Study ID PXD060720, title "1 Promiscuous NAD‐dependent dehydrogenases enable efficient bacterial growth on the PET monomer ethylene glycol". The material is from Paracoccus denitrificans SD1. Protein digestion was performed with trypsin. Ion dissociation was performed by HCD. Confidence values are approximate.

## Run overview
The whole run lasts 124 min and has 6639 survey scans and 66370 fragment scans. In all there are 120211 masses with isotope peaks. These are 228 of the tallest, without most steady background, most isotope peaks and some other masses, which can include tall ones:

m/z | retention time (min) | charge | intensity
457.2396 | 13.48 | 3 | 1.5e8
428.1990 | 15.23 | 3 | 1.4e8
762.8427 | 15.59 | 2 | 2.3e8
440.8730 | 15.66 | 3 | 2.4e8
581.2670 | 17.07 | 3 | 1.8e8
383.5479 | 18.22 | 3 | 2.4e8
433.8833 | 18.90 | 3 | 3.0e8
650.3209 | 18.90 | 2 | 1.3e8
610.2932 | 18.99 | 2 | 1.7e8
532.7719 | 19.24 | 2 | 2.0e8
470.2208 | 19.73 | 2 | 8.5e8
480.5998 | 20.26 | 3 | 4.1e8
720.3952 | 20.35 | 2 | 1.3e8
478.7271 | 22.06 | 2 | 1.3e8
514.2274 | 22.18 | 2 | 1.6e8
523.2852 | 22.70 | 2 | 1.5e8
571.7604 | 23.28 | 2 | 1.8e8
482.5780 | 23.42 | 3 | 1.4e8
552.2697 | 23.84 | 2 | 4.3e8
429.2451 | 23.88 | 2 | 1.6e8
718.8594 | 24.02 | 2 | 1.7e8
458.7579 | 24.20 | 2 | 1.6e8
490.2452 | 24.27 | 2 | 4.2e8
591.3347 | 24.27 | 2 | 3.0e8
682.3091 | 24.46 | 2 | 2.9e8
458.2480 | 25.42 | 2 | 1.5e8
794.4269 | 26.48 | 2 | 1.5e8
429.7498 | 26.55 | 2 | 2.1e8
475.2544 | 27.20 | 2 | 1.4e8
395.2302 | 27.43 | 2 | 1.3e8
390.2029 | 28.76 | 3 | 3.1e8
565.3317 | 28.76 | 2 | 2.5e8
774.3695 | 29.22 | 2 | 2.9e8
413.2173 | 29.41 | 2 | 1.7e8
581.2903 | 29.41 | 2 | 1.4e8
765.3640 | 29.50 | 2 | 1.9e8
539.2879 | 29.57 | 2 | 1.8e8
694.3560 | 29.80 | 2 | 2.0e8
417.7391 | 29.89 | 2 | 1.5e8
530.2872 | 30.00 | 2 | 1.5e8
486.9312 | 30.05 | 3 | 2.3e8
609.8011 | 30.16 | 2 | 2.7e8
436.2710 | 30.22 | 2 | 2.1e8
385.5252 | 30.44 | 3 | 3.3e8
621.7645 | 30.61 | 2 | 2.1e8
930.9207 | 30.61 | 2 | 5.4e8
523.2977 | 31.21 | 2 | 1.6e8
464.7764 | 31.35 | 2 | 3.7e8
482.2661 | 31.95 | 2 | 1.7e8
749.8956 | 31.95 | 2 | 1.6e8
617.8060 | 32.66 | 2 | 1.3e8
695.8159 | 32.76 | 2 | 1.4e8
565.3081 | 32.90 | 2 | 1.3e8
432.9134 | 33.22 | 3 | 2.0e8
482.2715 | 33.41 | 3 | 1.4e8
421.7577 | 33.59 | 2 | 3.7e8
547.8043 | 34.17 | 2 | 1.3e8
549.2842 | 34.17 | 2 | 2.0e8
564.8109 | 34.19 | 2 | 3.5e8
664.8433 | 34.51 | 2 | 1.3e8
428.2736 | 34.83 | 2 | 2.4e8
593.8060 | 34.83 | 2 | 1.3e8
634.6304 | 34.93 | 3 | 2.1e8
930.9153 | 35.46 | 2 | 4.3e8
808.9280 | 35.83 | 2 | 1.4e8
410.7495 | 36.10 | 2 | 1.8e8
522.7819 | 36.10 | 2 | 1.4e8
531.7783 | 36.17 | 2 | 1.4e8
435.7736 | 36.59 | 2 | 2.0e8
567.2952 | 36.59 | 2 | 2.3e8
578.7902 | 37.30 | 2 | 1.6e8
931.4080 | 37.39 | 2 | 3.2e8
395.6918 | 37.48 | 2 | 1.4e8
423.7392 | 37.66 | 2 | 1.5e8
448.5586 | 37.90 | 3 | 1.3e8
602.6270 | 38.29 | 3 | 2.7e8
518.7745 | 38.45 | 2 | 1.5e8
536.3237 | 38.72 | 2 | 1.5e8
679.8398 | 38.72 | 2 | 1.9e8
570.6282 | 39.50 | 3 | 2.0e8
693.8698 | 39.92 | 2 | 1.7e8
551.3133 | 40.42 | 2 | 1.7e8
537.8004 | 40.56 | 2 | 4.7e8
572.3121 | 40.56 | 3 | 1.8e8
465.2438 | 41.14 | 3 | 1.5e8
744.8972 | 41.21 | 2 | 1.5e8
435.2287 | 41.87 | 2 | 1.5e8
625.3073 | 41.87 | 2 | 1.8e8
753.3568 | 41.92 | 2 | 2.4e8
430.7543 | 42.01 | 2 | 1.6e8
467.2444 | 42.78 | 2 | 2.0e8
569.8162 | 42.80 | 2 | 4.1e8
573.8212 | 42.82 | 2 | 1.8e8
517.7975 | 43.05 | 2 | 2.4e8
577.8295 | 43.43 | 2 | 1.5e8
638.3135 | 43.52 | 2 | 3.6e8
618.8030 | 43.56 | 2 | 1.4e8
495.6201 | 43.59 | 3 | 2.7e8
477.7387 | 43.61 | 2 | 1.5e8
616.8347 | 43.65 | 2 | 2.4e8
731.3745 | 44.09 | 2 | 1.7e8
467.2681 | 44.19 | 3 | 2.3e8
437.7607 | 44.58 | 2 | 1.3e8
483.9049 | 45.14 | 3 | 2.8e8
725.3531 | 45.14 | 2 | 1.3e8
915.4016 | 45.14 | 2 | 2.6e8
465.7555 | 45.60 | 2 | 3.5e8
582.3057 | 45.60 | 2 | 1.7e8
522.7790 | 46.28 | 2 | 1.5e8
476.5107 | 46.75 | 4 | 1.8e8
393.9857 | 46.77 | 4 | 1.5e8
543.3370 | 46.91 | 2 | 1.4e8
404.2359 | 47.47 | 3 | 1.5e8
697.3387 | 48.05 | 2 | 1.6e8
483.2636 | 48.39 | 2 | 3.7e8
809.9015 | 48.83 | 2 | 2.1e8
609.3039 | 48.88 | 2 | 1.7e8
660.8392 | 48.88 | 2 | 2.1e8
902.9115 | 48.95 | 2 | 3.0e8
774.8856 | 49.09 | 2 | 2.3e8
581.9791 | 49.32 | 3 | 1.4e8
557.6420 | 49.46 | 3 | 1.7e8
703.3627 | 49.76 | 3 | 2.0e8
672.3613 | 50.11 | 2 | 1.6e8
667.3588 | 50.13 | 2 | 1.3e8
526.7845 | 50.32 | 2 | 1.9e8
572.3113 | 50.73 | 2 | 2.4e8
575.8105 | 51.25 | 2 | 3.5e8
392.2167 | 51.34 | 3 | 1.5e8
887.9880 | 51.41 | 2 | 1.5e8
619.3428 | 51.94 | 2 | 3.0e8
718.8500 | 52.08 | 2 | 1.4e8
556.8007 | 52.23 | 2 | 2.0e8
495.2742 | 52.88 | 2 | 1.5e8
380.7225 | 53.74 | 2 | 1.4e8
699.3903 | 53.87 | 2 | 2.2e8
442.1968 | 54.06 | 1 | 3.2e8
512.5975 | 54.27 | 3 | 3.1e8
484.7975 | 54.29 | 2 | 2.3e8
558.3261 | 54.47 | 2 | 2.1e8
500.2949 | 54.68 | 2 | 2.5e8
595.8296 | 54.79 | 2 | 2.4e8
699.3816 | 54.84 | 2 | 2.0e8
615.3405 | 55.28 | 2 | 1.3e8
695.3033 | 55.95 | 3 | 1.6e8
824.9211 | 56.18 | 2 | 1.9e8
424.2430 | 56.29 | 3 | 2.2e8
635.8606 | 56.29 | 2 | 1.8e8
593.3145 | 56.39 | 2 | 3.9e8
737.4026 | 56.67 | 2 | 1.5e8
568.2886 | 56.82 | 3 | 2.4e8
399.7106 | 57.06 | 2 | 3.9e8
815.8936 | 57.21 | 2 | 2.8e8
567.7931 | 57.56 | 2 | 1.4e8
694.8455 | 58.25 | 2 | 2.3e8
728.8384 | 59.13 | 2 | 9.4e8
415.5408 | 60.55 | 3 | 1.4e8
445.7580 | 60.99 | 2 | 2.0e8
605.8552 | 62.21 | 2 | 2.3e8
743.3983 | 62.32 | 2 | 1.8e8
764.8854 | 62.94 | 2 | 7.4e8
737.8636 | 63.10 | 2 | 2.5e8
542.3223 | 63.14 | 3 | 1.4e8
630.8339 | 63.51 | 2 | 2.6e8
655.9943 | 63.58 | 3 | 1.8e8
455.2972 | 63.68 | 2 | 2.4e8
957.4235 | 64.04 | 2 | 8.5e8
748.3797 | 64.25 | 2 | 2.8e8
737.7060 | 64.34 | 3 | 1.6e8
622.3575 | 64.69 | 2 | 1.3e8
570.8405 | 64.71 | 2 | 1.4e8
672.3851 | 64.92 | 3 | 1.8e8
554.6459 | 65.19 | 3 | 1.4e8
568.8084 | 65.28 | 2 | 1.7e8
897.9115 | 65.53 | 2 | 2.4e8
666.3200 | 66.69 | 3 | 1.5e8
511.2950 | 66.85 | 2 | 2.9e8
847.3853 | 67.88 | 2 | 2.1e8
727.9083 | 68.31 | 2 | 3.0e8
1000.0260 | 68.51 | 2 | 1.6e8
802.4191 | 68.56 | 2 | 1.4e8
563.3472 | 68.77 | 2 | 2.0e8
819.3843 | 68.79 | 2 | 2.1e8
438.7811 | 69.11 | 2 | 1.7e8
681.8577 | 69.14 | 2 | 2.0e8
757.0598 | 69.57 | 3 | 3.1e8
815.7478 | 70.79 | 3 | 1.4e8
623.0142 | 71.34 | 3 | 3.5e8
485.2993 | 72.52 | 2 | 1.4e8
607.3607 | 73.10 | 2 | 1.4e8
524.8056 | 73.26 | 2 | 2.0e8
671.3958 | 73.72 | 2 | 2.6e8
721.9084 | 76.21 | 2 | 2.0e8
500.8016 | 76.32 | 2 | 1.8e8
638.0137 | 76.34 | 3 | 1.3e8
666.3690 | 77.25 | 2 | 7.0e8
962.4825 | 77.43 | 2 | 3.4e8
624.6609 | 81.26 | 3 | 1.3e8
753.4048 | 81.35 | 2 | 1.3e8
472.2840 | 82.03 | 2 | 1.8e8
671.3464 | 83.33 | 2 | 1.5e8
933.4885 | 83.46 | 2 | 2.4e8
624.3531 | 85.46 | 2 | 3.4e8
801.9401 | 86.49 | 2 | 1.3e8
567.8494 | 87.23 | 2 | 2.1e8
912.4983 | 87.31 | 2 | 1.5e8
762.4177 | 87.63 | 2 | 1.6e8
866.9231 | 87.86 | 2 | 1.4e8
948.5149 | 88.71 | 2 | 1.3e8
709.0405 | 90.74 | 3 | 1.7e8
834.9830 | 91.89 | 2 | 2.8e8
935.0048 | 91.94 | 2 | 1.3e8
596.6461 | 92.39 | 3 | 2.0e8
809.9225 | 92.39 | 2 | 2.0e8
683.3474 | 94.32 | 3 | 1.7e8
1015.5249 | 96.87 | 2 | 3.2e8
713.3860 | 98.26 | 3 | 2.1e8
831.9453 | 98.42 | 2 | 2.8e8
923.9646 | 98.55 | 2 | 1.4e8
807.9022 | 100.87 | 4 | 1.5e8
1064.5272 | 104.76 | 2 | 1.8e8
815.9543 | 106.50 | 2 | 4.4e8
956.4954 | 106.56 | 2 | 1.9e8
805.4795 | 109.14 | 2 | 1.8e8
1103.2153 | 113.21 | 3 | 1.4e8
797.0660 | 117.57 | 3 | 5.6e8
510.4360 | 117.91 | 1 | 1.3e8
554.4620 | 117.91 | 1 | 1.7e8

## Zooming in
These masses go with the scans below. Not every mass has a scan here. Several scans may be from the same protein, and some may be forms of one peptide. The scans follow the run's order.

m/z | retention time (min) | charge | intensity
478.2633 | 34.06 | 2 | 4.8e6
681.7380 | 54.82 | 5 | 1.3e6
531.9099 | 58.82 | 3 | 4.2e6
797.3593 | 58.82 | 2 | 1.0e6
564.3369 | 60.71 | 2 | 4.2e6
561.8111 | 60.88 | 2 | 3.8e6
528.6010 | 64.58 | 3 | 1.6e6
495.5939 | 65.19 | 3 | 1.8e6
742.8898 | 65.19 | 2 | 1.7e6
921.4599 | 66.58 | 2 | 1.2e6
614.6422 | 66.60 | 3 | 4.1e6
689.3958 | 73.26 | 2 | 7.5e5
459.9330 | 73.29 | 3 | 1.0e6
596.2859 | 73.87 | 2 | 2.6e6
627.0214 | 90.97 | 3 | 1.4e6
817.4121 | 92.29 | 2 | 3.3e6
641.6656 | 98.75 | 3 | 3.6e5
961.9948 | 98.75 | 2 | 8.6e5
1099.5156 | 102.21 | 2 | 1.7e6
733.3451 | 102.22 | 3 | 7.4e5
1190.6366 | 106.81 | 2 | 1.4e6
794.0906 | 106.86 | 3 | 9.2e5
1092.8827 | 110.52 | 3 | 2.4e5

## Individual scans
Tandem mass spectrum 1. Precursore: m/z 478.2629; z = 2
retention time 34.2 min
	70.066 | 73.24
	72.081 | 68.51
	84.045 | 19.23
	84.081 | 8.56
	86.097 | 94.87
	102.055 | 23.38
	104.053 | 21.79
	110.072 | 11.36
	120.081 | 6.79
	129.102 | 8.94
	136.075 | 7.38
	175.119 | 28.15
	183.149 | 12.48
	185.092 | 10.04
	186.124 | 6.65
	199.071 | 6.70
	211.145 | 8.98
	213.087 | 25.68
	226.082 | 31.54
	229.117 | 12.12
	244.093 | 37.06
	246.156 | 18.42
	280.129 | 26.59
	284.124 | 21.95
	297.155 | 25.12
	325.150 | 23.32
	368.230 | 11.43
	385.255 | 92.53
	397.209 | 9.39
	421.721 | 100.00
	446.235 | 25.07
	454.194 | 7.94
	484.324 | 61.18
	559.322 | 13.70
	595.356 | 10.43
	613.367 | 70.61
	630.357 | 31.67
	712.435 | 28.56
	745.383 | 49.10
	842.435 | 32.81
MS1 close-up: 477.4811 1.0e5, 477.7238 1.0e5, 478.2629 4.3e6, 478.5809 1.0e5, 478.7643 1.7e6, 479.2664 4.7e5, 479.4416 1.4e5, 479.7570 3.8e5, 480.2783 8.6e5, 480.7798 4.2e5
What each peak is: [(175.119, "y1"), (246.156, "y2"), (446.235, "y4"), (559.322, "y5"), (630.357, "y6"), (745.383, "y7"), (842.435, "y8"), (421.721, "y8(2+)"), (211.145, "b2"), (397.209, "b4"), (183.149, "a2"), (185.092, "int(PD-28)"), (213.087, "int(PD)"), (284.124, "int(PDA)"), (70.066, "imm. P"), (84.045, "imm. E-18"), (86.097, "imm. L/I"), (102.055, "imm. E")]
First choice: IPDALAEAR (confidence 0.99)
From: Ubiquinone/menaquinone biosynthesis C-methyltransferase UbiE (ubiE, A1BAN1)
Likely also present: ENVEVPLR/2 at m/z 478.26, with b2 244.093, y3 385.255, y4 484.324, y5 613.367, y6 712.435

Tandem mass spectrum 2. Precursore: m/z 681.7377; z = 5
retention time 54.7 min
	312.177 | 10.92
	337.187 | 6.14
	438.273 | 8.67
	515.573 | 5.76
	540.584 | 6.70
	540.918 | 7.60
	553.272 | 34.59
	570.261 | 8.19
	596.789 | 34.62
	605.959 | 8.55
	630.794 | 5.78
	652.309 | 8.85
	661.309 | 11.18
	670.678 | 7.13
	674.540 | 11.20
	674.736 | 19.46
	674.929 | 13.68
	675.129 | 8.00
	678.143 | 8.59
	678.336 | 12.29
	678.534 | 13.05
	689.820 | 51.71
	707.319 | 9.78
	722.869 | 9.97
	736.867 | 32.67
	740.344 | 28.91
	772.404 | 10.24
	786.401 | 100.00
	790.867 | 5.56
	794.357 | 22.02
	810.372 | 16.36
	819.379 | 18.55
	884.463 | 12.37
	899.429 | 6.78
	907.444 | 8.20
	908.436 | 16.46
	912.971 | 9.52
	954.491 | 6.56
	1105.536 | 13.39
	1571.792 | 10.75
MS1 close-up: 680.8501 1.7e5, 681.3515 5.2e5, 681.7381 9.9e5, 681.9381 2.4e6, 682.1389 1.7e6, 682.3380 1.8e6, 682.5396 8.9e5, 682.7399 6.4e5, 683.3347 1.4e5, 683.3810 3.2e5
What each peak is: [(312.177, "y2"), (570.261, "y4"), (707.319, "y5"), (794.357, "y6"), (907.444, "y7"), (1105.536, "y9"), (553.272, "y9(2+)"), (596.789, "y10(2+)"), (661.309, "y11(2+)"), (689.820, "y12(2+)"), (740.344, "y13(2+)"), (790.867, "y14(2+)"), (819.379, "y15(2+)"), (736.867, "b13(2+)"), (1571.792, "b14"), (786.401, "b14(2+)"), (884.463, "b16(2+)"), (912.971, "b17(2+)"), (652.309, "y11-18(2+)"), (810.372, "y15-18(2+)"), (908.436, "y17-18(2+)"), (954.491, "b18-18(2+)"), (678.336, "prec-17(5+)"), (678.534, "prec-17(5+) iso1")]
First choice: LVEWHVEQGSHGLVPVGTTGESPTLSHEEHR (confidence 0.90)
From: 4-hydroxy-tetrahydrodipicolinate synthase (dapA, A1AZX2)

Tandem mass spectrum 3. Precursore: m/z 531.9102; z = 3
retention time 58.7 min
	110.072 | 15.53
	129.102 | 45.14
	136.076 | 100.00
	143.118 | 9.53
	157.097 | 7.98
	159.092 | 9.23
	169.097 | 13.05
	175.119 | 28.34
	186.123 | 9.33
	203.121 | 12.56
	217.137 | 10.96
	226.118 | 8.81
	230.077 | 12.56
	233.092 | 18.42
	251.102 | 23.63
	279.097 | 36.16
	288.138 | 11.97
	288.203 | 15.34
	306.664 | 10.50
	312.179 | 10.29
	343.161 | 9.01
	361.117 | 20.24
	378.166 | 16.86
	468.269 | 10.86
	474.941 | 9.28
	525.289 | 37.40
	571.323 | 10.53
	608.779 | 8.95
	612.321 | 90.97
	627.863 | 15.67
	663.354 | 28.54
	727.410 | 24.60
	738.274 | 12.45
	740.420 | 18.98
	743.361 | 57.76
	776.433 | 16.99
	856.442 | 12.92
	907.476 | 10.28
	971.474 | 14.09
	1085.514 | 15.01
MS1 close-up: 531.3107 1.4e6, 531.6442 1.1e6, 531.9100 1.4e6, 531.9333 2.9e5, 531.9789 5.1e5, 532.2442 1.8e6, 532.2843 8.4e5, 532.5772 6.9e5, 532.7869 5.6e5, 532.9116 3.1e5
What each peak is: [(175.119, "y1"), (312.179, "y2"), (468.269, "y4"), (525.289, "y5"), (612.321, "y6"), (306.664, "y6(2+)"), (743.361, "y7"), (856.442, "y8"), (971.474, "y9"), (1085.514, "y10"), (608.779, "y11(2+)"), (279.097, "b2"), (378.166, "b3"), (738.274, "b6"), (251.102, "a2"), (230.077, "int(ND)"), (343.161, "int(NDL)"), (361.117, "int(MND)"), (110.072, "imm. H"), (136.076, "imm. Y")]
First choice: YDVMNDLMSGGVHR (confidence 0.99)
From: Ubiquinone/menaquinone biosynthesis C-methyltransferase UbiE (ubiE, A1BAN1)
Likely also present: GVMLMALSNK/2 at m/z 532.29, with b2 157.097, b3 288.138, y6 663.354, y7 776.433, y8 907.476

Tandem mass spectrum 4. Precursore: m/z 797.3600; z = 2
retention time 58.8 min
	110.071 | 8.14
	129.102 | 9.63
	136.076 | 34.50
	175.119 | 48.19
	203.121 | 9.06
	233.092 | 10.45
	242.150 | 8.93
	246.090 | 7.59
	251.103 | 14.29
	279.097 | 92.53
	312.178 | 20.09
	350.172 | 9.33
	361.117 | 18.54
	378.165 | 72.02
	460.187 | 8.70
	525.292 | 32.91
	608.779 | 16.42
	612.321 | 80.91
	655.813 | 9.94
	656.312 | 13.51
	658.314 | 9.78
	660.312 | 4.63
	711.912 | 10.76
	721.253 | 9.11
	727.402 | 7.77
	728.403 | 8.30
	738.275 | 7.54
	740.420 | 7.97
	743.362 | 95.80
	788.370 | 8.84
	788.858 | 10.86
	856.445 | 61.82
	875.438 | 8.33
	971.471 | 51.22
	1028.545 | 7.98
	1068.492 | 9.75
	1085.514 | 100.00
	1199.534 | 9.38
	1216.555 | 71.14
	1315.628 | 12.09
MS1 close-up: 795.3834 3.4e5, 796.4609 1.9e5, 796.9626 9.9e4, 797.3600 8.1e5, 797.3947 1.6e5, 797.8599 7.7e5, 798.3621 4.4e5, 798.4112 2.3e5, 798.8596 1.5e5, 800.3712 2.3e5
Same neutral mass as scan 3, at another charge and at about the same time. The peaks in common include that scan's y2, y5, y6, y7, y8, y9, y10 and y11(2+).
What each peak is: [(175.119, "y1"), (312.178, "y2"), (525.292, "y5"), (612.321, "y6"), (743.362, "y7"), (856.445, "y8"), (971.471, "y9"), (1085.514, "y10"), (1216.555, "y11"), (608.779, "y11(2+)"), (1315.628, "y12"), (658.314, "y12(2+)"), (279.097, "b2"), (378.165, "b3"), (738.275, "b6"), (1068.492, "y10-17"), (1199.534, "y11-17"), (721.253, "b6-17"), (251.103, "a2"), (350.172, "a3"), (246.090, "int(MN)"), (361.117, "int(MND)"), (460.187, "int(DVMN)"), (110.071, "imm. H"), (136.076, "imm. Y")]
First choice: YDVMNDLMSGGVHR (confidence 0.99)
From: Ubiquinone/menaquinone biosynthesis C-methyltransferase UbiE (ubiE, A1BAN1)

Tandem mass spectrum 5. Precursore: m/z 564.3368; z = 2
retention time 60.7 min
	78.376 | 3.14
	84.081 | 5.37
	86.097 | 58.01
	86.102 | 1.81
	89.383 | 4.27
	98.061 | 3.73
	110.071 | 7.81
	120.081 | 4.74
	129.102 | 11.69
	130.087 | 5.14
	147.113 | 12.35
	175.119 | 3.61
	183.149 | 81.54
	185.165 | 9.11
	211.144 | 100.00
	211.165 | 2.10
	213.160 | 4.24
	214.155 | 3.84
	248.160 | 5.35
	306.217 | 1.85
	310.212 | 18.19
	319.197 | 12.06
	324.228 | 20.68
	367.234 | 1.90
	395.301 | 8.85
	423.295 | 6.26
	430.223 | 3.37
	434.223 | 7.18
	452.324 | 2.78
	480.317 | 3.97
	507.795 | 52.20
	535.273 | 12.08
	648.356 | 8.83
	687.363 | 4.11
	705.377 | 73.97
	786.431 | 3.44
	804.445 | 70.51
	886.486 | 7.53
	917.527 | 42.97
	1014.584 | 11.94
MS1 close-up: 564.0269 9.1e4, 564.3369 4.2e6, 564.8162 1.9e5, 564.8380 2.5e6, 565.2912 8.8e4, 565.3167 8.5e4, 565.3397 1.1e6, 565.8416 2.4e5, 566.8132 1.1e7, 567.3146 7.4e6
What each peak is: [(147.113, "y1"), (248.160, "y2"), (319.197, "y3"), (434.223, "y4"), (535.273, "y5"), (648.356, "y6"), (705.377, "y7"), (804.445, "y8"), (917.527, "y9"), (1014.584, "y10"), (507.795, "y10(2+)"), (211.144, "b2"), (324.228, "b3"), (423.295, "b4"), (480.317, "b5"), (129.102, "y1-18"), (130.087, "y1-17"), (687.363, "y7-18"), (786.431, "y8-18"), (306.217, "b3-18"), (183.149, "a2"), (395.301, "a4"), (452.324, "a5"), (185.165, "int(LV-28)"), (213.160, "int(LV)"), (310.212, "int(PLV)"), (367.234, "int(PLVG)"), (84.081, "imm. K-17"), (86.097, "imm. L/I")]
First choice: LPLVGLTDATK (confidence 0.99)
From: 4-hydroxy-tetrahydrodipicolinate synthase (dapA, A1AZX2)

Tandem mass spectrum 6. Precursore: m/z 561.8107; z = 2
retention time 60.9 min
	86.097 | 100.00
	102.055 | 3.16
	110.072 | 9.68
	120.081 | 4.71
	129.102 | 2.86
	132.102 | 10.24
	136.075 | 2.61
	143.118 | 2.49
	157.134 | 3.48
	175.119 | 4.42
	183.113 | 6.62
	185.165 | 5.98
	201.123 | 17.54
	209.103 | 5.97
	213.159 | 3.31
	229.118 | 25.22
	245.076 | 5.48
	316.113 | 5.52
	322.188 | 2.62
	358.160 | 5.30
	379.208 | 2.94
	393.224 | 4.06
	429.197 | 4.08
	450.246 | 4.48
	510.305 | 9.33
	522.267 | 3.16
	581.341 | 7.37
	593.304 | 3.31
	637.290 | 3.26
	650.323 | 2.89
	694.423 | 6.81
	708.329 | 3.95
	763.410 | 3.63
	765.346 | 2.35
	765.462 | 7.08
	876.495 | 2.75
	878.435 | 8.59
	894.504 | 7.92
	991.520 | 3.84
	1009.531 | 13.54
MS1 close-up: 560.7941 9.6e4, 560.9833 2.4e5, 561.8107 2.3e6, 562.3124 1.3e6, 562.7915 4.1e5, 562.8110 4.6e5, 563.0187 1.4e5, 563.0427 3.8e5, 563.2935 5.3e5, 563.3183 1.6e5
What each peak is: [(132.102, "y1"), (510.305, "y5"), (581.341, "y6"), (694.423, "y7"), (765.462, "y8"), (894.504, "y9"), (1009.531, "y10"), (229.118, "b2"), (358.160, "b3"), (429.197, "b4"), (878.435, "b9"), (991.520, "b10"), (876.495, "y9-18"), (201.123, "a2"), (209.103, "int(AH)"), (245.076, "int(DE)"), (316.113, "int(DEA)"), (322.188, "int(LAH)"), (379.208, "int(HAGL)"), (393.224, "int(ALAH)"), (86.097, "imm. L/I"), (102.055, "imm. E"), (110.072, "imm. H")]
First choice: IDEALAHAGLI (confidence 0.99)
From: 4-hydroxy-tetrahydrodipicolinate synthase (dapA, A1AZX2)

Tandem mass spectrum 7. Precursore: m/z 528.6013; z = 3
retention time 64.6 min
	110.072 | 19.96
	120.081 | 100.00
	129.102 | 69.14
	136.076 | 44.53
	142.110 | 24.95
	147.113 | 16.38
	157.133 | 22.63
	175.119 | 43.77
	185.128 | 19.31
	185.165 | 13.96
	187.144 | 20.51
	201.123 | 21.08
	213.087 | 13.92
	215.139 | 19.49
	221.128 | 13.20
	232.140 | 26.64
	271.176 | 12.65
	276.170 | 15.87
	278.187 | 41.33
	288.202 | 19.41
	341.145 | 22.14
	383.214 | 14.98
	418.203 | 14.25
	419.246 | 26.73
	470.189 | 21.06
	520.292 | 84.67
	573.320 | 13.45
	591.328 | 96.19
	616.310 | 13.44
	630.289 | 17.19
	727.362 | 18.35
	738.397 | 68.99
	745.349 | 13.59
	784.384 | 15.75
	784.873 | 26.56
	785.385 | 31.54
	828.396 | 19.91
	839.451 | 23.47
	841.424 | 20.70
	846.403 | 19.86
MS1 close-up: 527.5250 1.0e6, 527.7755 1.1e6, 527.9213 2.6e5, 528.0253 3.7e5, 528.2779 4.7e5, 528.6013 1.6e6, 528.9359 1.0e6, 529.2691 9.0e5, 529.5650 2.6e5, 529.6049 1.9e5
What each peak is: [(175.119, "y1"), (288.202, "y2"), (419.246, "y3"), (520.292, "y4"), (591.328, "y5"), (738.397, "y6"), (839.451, "y7"), (276.170, "b2"), (616.310, "b5"), (745.349, "b6"), (846.403, "b7"), (271.176, "y2-17"), (573.320, "y5-18"), (828.396, "b7-18"), (213.087, "int(PD)"), (341.145, "int(PDQ)"), (470.189, "int(PDQE)"), (120.081, "imm. F")]
First choice: KFPDQETFATMIR (confidence 0.99)
From: Ubiquinone/menaquinone biosynthesis C-methyltransferase UbiE (ubiE, A1BAN1)

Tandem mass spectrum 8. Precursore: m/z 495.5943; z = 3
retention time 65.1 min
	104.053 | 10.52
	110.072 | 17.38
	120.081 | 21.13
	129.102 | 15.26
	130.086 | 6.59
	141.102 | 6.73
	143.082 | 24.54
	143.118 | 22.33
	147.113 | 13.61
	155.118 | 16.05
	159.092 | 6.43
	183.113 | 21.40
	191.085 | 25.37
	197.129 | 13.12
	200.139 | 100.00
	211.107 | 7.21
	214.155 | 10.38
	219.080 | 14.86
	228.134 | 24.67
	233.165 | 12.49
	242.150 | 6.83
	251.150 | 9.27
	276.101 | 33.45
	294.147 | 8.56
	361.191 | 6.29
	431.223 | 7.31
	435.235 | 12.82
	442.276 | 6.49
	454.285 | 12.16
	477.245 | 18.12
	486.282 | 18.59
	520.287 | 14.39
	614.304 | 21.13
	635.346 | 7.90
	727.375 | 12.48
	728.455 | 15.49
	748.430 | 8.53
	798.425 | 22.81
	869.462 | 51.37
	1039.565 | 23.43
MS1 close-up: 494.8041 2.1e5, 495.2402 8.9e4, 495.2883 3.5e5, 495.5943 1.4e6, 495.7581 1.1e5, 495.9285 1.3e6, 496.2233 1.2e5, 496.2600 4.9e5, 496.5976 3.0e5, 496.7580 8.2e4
What each peak is: [(147.113, "y1"), (477.245, "y4"), (614.304, "y5"), (798.425, "y7"), (869.462, "y8"), (435.235, "y8(2+)"), (1039.565, "y10"), (520.287, "y10(2+)"), (228.134, "b2"), (129.102, "y1-18"), (130.086, "y1-17"), (211.107, "b2-17"), (200.139, "a2"), (143.082, "int(AA)"), (191.085, "int(SM-28)"), (219.080, "int(SM)"), (242.150, "int(GIA)"), (251.150, "int(LH)"), (276.101, "int(SMG)"), (104.053, "imm. M"), (110.072, "imm. H"), (159.092, "imm. W")]
First choice: NLSMGIAALHSGWK (confidence 0.99)
From: Ubiquinone/menaquinone biosynthesis C-methyltransferase UbiE (ubiE, A1BAN1)

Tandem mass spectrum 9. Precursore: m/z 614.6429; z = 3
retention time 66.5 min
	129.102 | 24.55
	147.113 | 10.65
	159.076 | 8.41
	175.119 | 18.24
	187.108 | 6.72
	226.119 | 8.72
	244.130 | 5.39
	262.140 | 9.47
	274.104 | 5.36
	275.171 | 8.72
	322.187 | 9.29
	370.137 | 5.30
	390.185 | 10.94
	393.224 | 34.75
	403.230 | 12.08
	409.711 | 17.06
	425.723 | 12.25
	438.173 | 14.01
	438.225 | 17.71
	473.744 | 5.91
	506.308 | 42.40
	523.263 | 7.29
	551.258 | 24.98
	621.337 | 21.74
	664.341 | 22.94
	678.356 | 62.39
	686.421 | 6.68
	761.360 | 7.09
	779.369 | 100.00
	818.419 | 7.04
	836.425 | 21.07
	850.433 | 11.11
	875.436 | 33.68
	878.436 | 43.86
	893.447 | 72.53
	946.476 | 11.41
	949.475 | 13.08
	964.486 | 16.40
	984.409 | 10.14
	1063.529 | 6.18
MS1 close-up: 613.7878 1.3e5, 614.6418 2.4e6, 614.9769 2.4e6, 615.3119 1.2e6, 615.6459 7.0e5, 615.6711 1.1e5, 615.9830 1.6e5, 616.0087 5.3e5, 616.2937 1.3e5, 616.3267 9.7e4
What each peak is: [(175.119, "y1"), (322.187, "y2"), (393.224, "y3"), (506.308, "y4"), (621.337, "y5"), (678.356, "y6"), (836.425, "y8"), (893.447, "y9"), (964.486, "y10"), (438.173, "b4"), (551.258, "b5"), (664.341, "b6"), (779.369, "b7"), (390.185, "b7(2+)"), (878.436, "b8"), (949.475, "b9"), (818.419, "y8-18"), (409.711, "y8-18(2+)"), (875.436, "y9-18"), (438.225, "y9-18(2+)"), (946.476, "y10-18"), (473.744, "y10-18(2+)"), (761.360, "b7-18"), (523.263, "a5"), (159.076, "int(GT)"), (274.104, "int(TGD)")]
First choice: DGQHLLDVAGGTGDIAFR (confidence 0.99)
From: Ubiquinone/menaquinone biosynthesis C-methyltransferase UbiE (ubiE, A1BAN1)

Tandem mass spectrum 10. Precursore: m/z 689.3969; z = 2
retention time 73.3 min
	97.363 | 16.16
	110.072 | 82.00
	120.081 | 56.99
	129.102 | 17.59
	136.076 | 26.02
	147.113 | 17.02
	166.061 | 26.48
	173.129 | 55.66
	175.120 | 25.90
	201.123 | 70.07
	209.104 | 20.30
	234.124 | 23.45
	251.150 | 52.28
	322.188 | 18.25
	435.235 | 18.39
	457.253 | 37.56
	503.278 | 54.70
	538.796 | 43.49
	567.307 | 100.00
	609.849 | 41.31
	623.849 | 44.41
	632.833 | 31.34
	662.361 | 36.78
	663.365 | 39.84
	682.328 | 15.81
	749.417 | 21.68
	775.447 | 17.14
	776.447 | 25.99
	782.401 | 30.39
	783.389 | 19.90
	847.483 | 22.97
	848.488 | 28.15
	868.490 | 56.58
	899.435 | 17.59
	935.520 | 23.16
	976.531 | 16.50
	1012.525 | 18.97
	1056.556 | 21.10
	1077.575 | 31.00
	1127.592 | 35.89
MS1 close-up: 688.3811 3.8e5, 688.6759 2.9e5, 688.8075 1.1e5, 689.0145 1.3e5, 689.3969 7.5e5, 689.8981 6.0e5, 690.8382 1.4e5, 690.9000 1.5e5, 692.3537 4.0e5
What each peak is: [(868.490, "b8"), (503.278, "b9(2+)"), (538.796, "b10(2+)"), (567.307, "b11(2+)"), (623.849, "b12(2+)"), (322.188, "int(LAH)"), (110.072, "imm. H")]
First choice: VRIDEALAHAGLI (confidence 0.90)
From: 4-hydroxy-tetrahydrodipicolinate synthase (dapA, A1AZX2)

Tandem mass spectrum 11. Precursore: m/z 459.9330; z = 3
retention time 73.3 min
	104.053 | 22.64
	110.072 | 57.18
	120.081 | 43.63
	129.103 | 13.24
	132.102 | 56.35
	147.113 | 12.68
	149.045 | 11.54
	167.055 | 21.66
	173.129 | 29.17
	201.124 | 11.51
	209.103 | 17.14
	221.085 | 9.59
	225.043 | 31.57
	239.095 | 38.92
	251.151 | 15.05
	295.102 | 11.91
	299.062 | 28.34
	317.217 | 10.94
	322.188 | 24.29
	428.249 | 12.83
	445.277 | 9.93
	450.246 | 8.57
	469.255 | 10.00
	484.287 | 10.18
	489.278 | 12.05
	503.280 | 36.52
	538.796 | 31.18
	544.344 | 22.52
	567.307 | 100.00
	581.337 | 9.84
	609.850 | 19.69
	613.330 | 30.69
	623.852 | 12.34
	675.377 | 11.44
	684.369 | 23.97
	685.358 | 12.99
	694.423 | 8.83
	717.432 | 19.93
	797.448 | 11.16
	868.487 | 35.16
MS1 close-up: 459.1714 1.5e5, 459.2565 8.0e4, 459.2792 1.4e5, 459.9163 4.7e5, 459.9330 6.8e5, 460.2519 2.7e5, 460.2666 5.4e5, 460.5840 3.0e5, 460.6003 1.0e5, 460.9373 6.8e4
The same neutral mass as scan 10, in a different charge state and at about the same time. Recurring here: that scan's b8, b9(2+), b10(2+), b11(2+) and b12(2+).
What each peak is: [(132.102, "y1"), (581.337, "y6"), (694.423, "y7"), (484.287, "b4"), (613.330, "b5"), (684.369, "b6"), (797.448, "b7"), (868.487, "b8"), (503.280, "b9(2+)"), (538.796, "b10(2+)"), (567.307, "b11(2+)"), (623.852, "b12(2+)"), (120.081, "b2-17(2+)"), (209.103, "int(AH)"), (110.072, "imm. H")]
First choice: VRIDEALAHAGLI (confidence 0.99)
From: 4-hydroxy-tetrahydrodipicolinate synthase (dapA, A1AZX2)
Likely also present: IHAFFSMVQGIK/3 at m/z 459.92, with y1 147.113, b2 251.151, y3 317.217, b3 322.188, y4 445.277, b4 469.255, y5 544.344

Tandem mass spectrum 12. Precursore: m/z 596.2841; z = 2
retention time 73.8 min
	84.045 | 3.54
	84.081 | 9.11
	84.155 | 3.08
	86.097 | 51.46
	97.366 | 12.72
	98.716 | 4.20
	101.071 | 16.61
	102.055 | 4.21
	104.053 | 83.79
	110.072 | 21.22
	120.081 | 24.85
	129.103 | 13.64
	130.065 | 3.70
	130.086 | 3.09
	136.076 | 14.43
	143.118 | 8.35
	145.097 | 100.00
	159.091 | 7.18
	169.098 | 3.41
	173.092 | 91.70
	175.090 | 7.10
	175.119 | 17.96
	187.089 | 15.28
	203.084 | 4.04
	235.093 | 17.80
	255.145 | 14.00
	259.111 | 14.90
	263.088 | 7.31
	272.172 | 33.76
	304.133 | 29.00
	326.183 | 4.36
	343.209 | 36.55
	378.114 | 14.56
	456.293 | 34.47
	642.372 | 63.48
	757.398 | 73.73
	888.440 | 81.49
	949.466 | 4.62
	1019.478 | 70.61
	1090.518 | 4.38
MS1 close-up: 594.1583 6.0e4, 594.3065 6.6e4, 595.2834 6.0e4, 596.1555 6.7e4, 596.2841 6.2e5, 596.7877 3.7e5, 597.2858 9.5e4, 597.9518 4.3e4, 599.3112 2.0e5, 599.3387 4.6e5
What each peak is: [(175.119, "y1"), (272.172, "y2"), (343.209, "y3"), (456.293, "y4"), (642.372, "y5"), (757.398, "y6"), (888.440, "y7"), (1019.478, "y8"), (1090.518, "y9"), (173.092, "b2"), (304.133, "b3"), (255.145, "y2-17"), (326.183, "y3-17"), (145.097, "a2"), (169.098, "int(AP)"), (175.090, "int(AM-28)"), (203.084, "int(AM)"), (235.093, "int(MM-28)"), (263.088, "int(MM)"), (378.114, "int(MMD)"), (86.097, "imm. L/I"), (104.053, "imm. M"), (159.091, "imm. W")]
First choice: TAMMDWLAPR (confidence 0.99)
From: Ubiquinone/menaquinone biosynthesis C-methyltransferase UbiE (ubiE, A1BAN1)

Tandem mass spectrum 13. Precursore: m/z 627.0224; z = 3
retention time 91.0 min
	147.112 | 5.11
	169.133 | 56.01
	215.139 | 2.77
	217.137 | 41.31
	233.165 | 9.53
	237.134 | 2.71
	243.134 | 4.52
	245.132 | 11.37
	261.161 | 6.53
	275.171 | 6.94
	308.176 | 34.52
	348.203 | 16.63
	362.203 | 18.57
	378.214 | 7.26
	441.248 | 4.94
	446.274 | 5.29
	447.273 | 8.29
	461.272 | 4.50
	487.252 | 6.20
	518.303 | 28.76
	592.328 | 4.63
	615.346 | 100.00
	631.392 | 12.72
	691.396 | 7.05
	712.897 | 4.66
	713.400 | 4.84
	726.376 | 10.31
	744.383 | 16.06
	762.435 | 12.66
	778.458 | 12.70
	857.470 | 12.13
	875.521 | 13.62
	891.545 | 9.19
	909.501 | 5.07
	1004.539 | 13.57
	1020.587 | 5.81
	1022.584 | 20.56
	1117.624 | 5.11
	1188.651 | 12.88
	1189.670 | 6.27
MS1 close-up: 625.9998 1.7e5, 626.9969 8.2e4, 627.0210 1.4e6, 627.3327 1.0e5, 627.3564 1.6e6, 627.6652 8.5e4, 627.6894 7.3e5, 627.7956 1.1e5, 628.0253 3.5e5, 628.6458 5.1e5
What each peak is: [(147.112, "y1"), (275.171, "y3"), (362.203, "y4"), (461.272, "y5"), (615.346, "y7"), (308.176, "y7(2+)"), (744.383, "y8"), (857.470, "y9"), (1004.539, "y10"), (1117.624, "y11"), (1188.651, "y12"), (712.897, "y14(2+)"), (245.132, "b2"), (592.328, "b5"), (691.396, "b6"), (762.435, "b7"), (875.521, "b8"), (1022.584, "b9"), (726.376, "y8-18"), (217.137, "a2"), (215.139, "int(LE-28)"), (233.165, "int(IF-28)"), (237.134, "int(HV)"), (243.134, "int(LE)"), (261.161, "int(IF)"), (348.203, "int(PLH)"), (447.273, "int(PLHV)"), (487.252, "int(FLEP)"), (631.392, "int(PLHVAI)"), (713.400, "y14(2+) iso1")]
First choice: LMPLHVAIFLEPGVSGAK (confidence 0.99)
From: 4-hydroxy-tetrahydrodipicolinate synthase (dapA, A1AZX2)

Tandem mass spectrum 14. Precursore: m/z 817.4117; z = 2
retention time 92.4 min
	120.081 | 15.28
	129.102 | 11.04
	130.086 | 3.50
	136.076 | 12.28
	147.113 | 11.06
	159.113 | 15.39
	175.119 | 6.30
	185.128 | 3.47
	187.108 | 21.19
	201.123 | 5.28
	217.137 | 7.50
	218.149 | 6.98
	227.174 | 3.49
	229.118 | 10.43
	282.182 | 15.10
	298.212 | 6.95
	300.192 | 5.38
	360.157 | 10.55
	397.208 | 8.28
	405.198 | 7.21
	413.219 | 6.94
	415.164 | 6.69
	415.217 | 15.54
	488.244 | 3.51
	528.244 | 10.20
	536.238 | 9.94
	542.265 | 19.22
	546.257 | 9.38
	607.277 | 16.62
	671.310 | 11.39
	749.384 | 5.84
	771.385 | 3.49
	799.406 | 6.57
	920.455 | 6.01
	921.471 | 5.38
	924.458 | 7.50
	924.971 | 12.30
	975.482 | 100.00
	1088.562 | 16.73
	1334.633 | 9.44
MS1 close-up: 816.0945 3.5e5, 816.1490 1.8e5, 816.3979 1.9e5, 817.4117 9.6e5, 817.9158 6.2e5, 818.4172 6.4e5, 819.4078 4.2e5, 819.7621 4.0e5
What each peak is: [(147.113, "y1"), (218.149, "y2"), (749.384, "y7"), (975.482, "y9"), (488.244, "y9(2+)"), (1088.562, "y10"), (1334.633, "y12"), (187.108, "b2"), (300.192, "b3"), (415.217, "b4"), (546.257, "b5"), (129.102, "y1-18"), (130.086, "y1-17"), (201.123, "y2-17"), (282.182, "b3-18"), (397.208, "b4-18"), (528.244, "b5-18"), (159.113, "a2"), (185.128, "int(LA)"), (229.118, "int(ID)"), (360.157, "int(IDM)")]
First choice: SVIDMLPETMGELAK (confidence 0.99)
From: 4-hydroxy-tetrahydrodipicolinate synthase (dapA, A1AZX2)

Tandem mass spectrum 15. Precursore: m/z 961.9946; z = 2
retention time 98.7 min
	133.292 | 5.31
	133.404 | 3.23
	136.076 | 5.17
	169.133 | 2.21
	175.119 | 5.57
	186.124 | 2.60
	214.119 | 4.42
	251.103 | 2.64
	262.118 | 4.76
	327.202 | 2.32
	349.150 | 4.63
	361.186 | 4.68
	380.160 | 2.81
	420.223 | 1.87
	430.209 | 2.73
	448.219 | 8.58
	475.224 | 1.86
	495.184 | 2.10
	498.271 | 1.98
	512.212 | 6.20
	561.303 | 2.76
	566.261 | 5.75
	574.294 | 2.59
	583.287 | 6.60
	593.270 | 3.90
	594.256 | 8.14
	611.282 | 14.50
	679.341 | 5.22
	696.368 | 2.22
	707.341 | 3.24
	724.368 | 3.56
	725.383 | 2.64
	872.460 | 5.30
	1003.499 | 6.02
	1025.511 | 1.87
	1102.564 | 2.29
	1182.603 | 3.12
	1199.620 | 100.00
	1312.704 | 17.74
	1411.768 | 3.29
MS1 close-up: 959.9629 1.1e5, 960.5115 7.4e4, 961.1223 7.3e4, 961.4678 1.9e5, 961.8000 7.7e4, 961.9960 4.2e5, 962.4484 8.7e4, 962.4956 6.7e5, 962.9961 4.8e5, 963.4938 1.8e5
What each peak is: [(175.119, "y1"), (475.224, "y4"), (574.294, "y5"), (872.460, "y8"), (1003.499, "y9"), (1102.564, "y10"), (1199.620, "y11"), (1312.704, "y12"), (1411.768, "y13"), (251.103, "b2"), (512.212, "b4"), (611.282, "b5"), (724.368, "b6"), (1182.603, "y11-17"), (380.160, "b3-18"), (495.184, "b4-17"), (593.270, "b5-18"), (594.256, "b5-17"), (707.341, "b6-17"), (583.287, "a5"), (696.368, "a6"), (186.124, "int(NV-28)"), (214.119, "int(NV)"), (262.118, "int(FN)"), (327.202, "int(NVI)"), (349.150, "int(SFN)"), (361.186, "int(FNV)"), (430.209, "int(MGQI)"), (448.219, "int(SFNV)"), (136.076, "imm. Y")]
First choice: YSFNVIPVMGQIVANDR (confidence 0.85); or YSFNVIPVMGQLVANDR (confidence 0.15)
I/L variants: identical fragment masses.
From: Ubiquinone/menaquinone biosynthesis C-methyltransferase UbiE (ubiE, A1BAN1)

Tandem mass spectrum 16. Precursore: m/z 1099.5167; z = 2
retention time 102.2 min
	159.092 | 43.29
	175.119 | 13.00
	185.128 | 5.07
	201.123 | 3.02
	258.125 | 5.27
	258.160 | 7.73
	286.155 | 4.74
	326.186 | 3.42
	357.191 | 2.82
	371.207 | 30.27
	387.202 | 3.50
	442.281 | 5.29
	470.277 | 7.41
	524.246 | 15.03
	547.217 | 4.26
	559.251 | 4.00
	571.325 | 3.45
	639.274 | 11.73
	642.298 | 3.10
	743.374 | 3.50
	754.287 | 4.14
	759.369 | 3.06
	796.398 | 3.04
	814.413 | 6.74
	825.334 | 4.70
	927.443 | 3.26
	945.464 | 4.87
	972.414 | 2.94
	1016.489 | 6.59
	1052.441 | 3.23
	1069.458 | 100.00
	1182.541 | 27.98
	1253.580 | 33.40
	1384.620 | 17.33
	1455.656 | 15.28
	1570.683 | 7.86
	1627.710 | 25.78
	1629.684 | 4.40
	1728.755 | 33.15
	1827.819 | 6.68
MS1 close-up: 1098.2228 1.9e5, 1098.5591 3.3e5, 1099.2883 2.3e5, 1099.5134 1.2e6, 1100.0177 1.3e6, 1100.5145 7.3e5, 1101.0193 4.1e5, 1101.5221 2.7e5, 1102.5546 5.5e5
What each peak is: [(175.119, "y1"), (524.246, "y4"), (639.274, "y5"), (825.334, "y7"), (972.414, "y8"), (1069.458, "y9"), (1182.541, "y10"), (1253.580, "y11"), (1384.620, "y12"), (1455.656, "y13"), (1570.683, "y14"), (1627.710, "y15"), (1728.755, "y16"), (1827.819, "y17"), (185.128, "b2"), (371.207, "b3"), (470.277, "b4"), (571.325, "b5"), (743.374, "b7"), (814.413, "b8"), (1016.489, "b10"), (1052.441, "y9-17"), (796.398, "b8-18"), (927.443, "b9-18"), (442.281, "a4"), (201.123, "int(VT)"), (258.125, "int(AW)"), (258.160, "int(WV-28)"), (286.155, "int(WV)"), (357.191, "int(AWV)"), (387.202, "int(WVT)"), (159.092, "imm. W")]
First choice: LAWVTGDAMALPFADDSFDR (confidence 0.99)
From: Ubiquinone/menaquinone biosynthesis C-methyltransferase UbiE (ubiE, A1BAN1)

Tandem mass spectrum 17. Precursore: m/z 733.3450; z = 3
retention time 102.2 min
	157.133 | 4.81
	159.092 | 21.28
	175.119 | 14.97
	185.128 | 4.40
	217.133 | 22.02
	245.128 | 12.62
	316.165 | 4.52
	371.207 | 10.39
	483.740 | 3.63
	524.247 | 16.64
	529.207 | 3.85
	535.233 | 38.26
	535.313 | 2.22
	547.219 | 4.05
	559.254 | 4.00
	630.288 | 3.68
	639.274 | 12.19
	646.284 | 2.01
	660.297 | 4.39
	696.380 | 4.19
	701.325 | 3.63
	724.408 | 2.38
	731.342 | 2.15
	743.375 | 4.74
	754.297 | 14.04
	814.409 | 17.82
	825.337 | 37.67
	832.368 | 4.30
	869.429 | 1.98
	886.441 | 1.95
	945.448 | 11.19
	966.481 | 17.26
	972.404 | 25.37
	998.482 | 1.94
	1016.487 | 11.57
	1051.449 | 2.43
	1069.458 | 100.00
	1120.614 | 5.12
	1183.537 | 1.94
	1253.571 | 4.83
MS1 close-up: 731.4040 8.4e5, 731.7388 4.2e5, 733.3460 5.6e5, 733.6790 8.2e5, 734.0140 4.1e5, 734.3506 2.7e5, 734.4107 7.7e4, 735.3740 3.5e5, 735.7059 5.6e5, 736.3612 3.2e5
The same neutral mass as scan 16, at another charge and at about the same time. The peaks in common include that scan's b10, y1, y4, y5, y7, y8, y9 and y11.
What each peak is: [(175.119, "y1"), (524.247, "y4"), (639.274, "y5"), (754.297, "y6"), (825.337, "y7"), (972.404, "y8"), (1069.458, "y9"), (535.233, "y9(2+)"), (1253.571, "y11"), (185.128, "b2"), (371.207, "b3"), (743.375, "b7"), (814.409, "b8"), (945.448, "b9"), (1016.487, "b10"), (1051.449, "y9-18"), (998.482, "b10-18"), (157.133, "a2"), (217.133, "int(PF-28)"), (245.128, "int(PF)"), (316.165, "int(PFA)"), (159.092, "imm. W")]
First choice: LAWVTGDAMALPFADDSFDR (confidence 0.99)
From: Ubiquinone/menaquinone biosynthesis C-methyltransferase UbiE (ubiE, A1BAN1)

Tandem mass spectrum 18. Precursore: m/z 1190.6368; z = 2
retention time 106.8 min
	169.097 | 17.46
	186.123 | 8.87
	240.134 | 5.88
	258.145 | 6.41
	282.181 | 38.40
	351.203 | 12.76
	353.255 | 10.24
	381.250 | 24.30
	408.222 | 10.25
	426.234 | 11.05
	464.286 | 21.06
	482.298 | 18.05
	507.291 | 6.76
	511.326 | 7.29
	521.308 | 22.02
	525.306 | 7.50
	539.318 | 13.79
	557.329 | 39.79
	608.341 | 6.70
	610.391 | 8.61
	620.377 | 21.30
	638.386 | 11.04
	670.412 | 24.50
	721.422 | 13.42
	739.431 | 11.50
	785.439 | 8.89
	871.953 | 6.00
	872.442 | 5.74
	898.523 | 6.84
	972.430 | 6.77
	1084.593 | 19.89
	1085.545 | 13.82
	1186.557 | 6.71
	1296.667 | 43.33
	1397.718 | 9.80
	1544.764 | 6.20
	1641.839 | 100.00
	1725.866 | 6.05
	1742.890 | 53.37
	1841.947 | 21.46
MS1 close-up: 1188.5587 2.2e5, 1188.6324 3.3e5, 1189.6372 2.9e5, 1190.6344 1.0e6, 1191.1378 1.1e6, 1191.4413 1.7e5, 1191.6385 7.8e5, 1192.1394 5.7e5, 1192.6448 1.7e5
What each peak is: [(557.329, "y5"), (670.412, "y6"), (785.439, "y7"), (898.523, "y8"), (1397.718, "y13"), (1544.764, "y14"), (1641.839, "y15"), (1742.890, "y16"), (871.953, "y16(2+)"), (1841.947, "y17"), (258.145, "b3"), (426.234, "b5"), (539.318, "b6"), (638.386, "b7"), (739.431, "b8"), (1084.593, "b11"), (1296.667, "b13"), (1725.866, "y16-17"), (240.134, "b3-18"), (408.222, "b5-18"), (521.308, "b6-18"), (620.377, "b7-18"), (721.422, "b8-18"), (511.326, "a6"), (610.391, "a7"), (169.097, "int(PA)"), (282.181, "int(LPA)"), (381.250, "int(PALV)"), (482.298, "int(PALVT)")]
First choice: GSLPALVTPFTPDGELDLPALEK (confidence 0.99)
From: 4-hydroxy-tetrahydrodipicolinate synthase (dapA, A1AZX2)

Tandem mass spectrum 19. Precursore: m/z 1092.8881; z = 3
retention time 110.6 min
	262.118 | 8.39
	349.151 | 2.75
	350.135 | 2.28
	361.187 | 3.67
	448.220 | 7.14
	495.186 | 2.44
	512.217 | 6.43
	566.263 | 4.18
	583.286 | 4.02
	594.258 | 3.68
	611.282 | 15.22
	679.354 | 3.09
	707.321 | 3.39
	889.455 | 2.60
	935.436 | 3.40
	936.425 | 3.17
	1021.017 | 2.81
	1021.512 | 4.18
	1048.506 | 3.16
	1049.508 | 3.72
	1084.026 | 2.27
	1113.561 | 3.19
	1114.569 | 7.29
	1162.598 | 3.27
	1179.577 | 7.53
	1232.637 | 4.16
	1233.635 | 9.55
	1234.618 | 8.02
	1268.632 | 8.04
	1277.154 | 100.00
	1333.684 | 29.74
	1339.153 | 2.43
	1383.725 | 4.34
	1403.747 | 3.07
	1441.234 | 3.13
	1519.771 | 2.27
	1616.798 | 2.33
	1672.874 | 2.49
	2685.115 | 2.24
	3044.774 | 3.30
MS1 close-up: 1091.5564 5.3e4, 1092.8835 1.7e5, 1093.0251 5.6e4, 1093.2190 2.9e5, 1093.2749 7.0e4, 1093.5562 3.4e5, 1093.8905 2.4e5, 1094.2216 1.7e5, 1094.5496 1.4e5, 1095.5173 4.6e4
What each peak is: [(1021.017, "y17(2+)"), (1113.561, "y19(2+)"), (1277.154, "y22(2+)"), (1333.684, "y23(2+)"), (512.217, "b4"), (611.282, "b5"), (1519.771, "b14"), (1268.632, "y22-17(2+)"), (495.186, "b4-17"), (594.258, "b5-17"), (1616.798, "b15-17"), (583.286, "a5"), (262.118, "int(FN)"), (349.151, "int(SFN)"), (361.187, "int(FNV)"), (448.220, "int(SFNV)"), (1021.512, "y17(2+) iso1")]
First choice: YSFNVIPVMGQIVANDRDSYQYLVESIR (confidence 0.50); or YSFNVIPVMGQLVANDRDSYQYLVESIR (confidence 0.10); or another sequence or form (confidence 0.40)
I/L variants: identical fragment masses.
From: Ubiquinone/menaquinone biosynthesis C-methyltransferase UbiE (ubiE, A1BAN1), if the peptide is right

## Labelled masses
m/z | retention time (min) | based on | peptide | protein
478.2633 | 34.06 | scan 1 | IPDALAEAR | ubiE
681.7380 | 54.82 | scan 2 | LVEWHVEQGSHGLVPVGTTGESPTLSHEEHR | dapA
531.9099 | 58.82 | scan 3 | YDVMNDLMSGGVHR | ubiE
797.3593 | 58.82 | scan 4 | YDVMNDLMSGGVHR | ubiE
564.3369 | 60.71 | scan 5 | LPLVGLTDATK | dapA
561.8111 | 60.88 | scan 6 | IDEALAHAGLI | dapA
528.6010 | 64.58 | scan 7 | KFPDQETFATMIR | ubiE
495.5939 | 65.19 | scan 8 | NLSMGIAALHSGWK | ubiE
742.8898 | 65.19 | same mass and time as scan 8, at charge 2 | NLSMGIAALHSGWK | ubiE
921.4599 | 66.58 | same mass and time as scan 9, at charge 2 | DGQHLLDVAGGTGDIAFR | ubiE
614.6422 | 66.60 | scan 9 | DGQHLLDVAGGTGDIAFR | ubiE
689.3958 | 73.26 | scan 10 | VRIDEALAHAGLI | dapA
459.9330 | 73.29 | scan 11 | VRIDEALAHAGLI | dapA
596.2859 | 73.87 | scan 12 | TAMMDWLAPR | ubiE
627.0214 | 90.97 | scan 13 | LMPLHVAIFLEPGVSGAK | dapA
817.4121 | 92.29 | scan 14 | SVIDMLPETMGELAK | dapA
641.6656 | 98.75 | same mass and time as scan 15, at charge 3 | YSFNVIPVMGQIVANDR | ubiE
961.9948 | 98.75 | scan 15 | YSFNVIPVMGQIVANDR | ubiE
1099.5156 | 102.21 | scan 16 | LAWVTGDAMALPFADDSFDR | ubiE
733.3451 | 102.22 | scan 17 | LAWVTGDAMALPFADDSFDR | ubiE
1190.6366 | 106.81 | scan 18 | GSLPALVTPFTPDGELDLPALEK | dapA
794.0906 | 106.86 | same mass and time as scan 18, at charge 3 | GSLPALVTPFTPDGELDLPALEK | dapA
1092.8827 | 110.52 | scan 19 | YSFNVIPVMGQIVANDRDSYQYLVESIR (only a guess) | ubiE, if the peptide is right

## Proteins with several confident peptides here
- Scans 1, 3, 4, 7, 8, 9, 12, 15, 16 and 17: 8 peptides of Ubiquinone/menaquinone biosynthesis C-methyltransferase UbiE (ubiE, A1BAN1). These scans cover residues 36-49, 53-80, 116-135, 148-156, 185-201, 213-225 and 236-249 of its 250 residues. Scan 19 may belong here too.
- Scans 2, 5, 6, 10, 11, 13, 14 and 18: 7 peptides of 4-hydroxy-tetrahydrodipicolinate synthase (dapA, A1AZX2). These scans cover residues 4-57, 139-153, 236-253 and 268-291 of its 291 residues.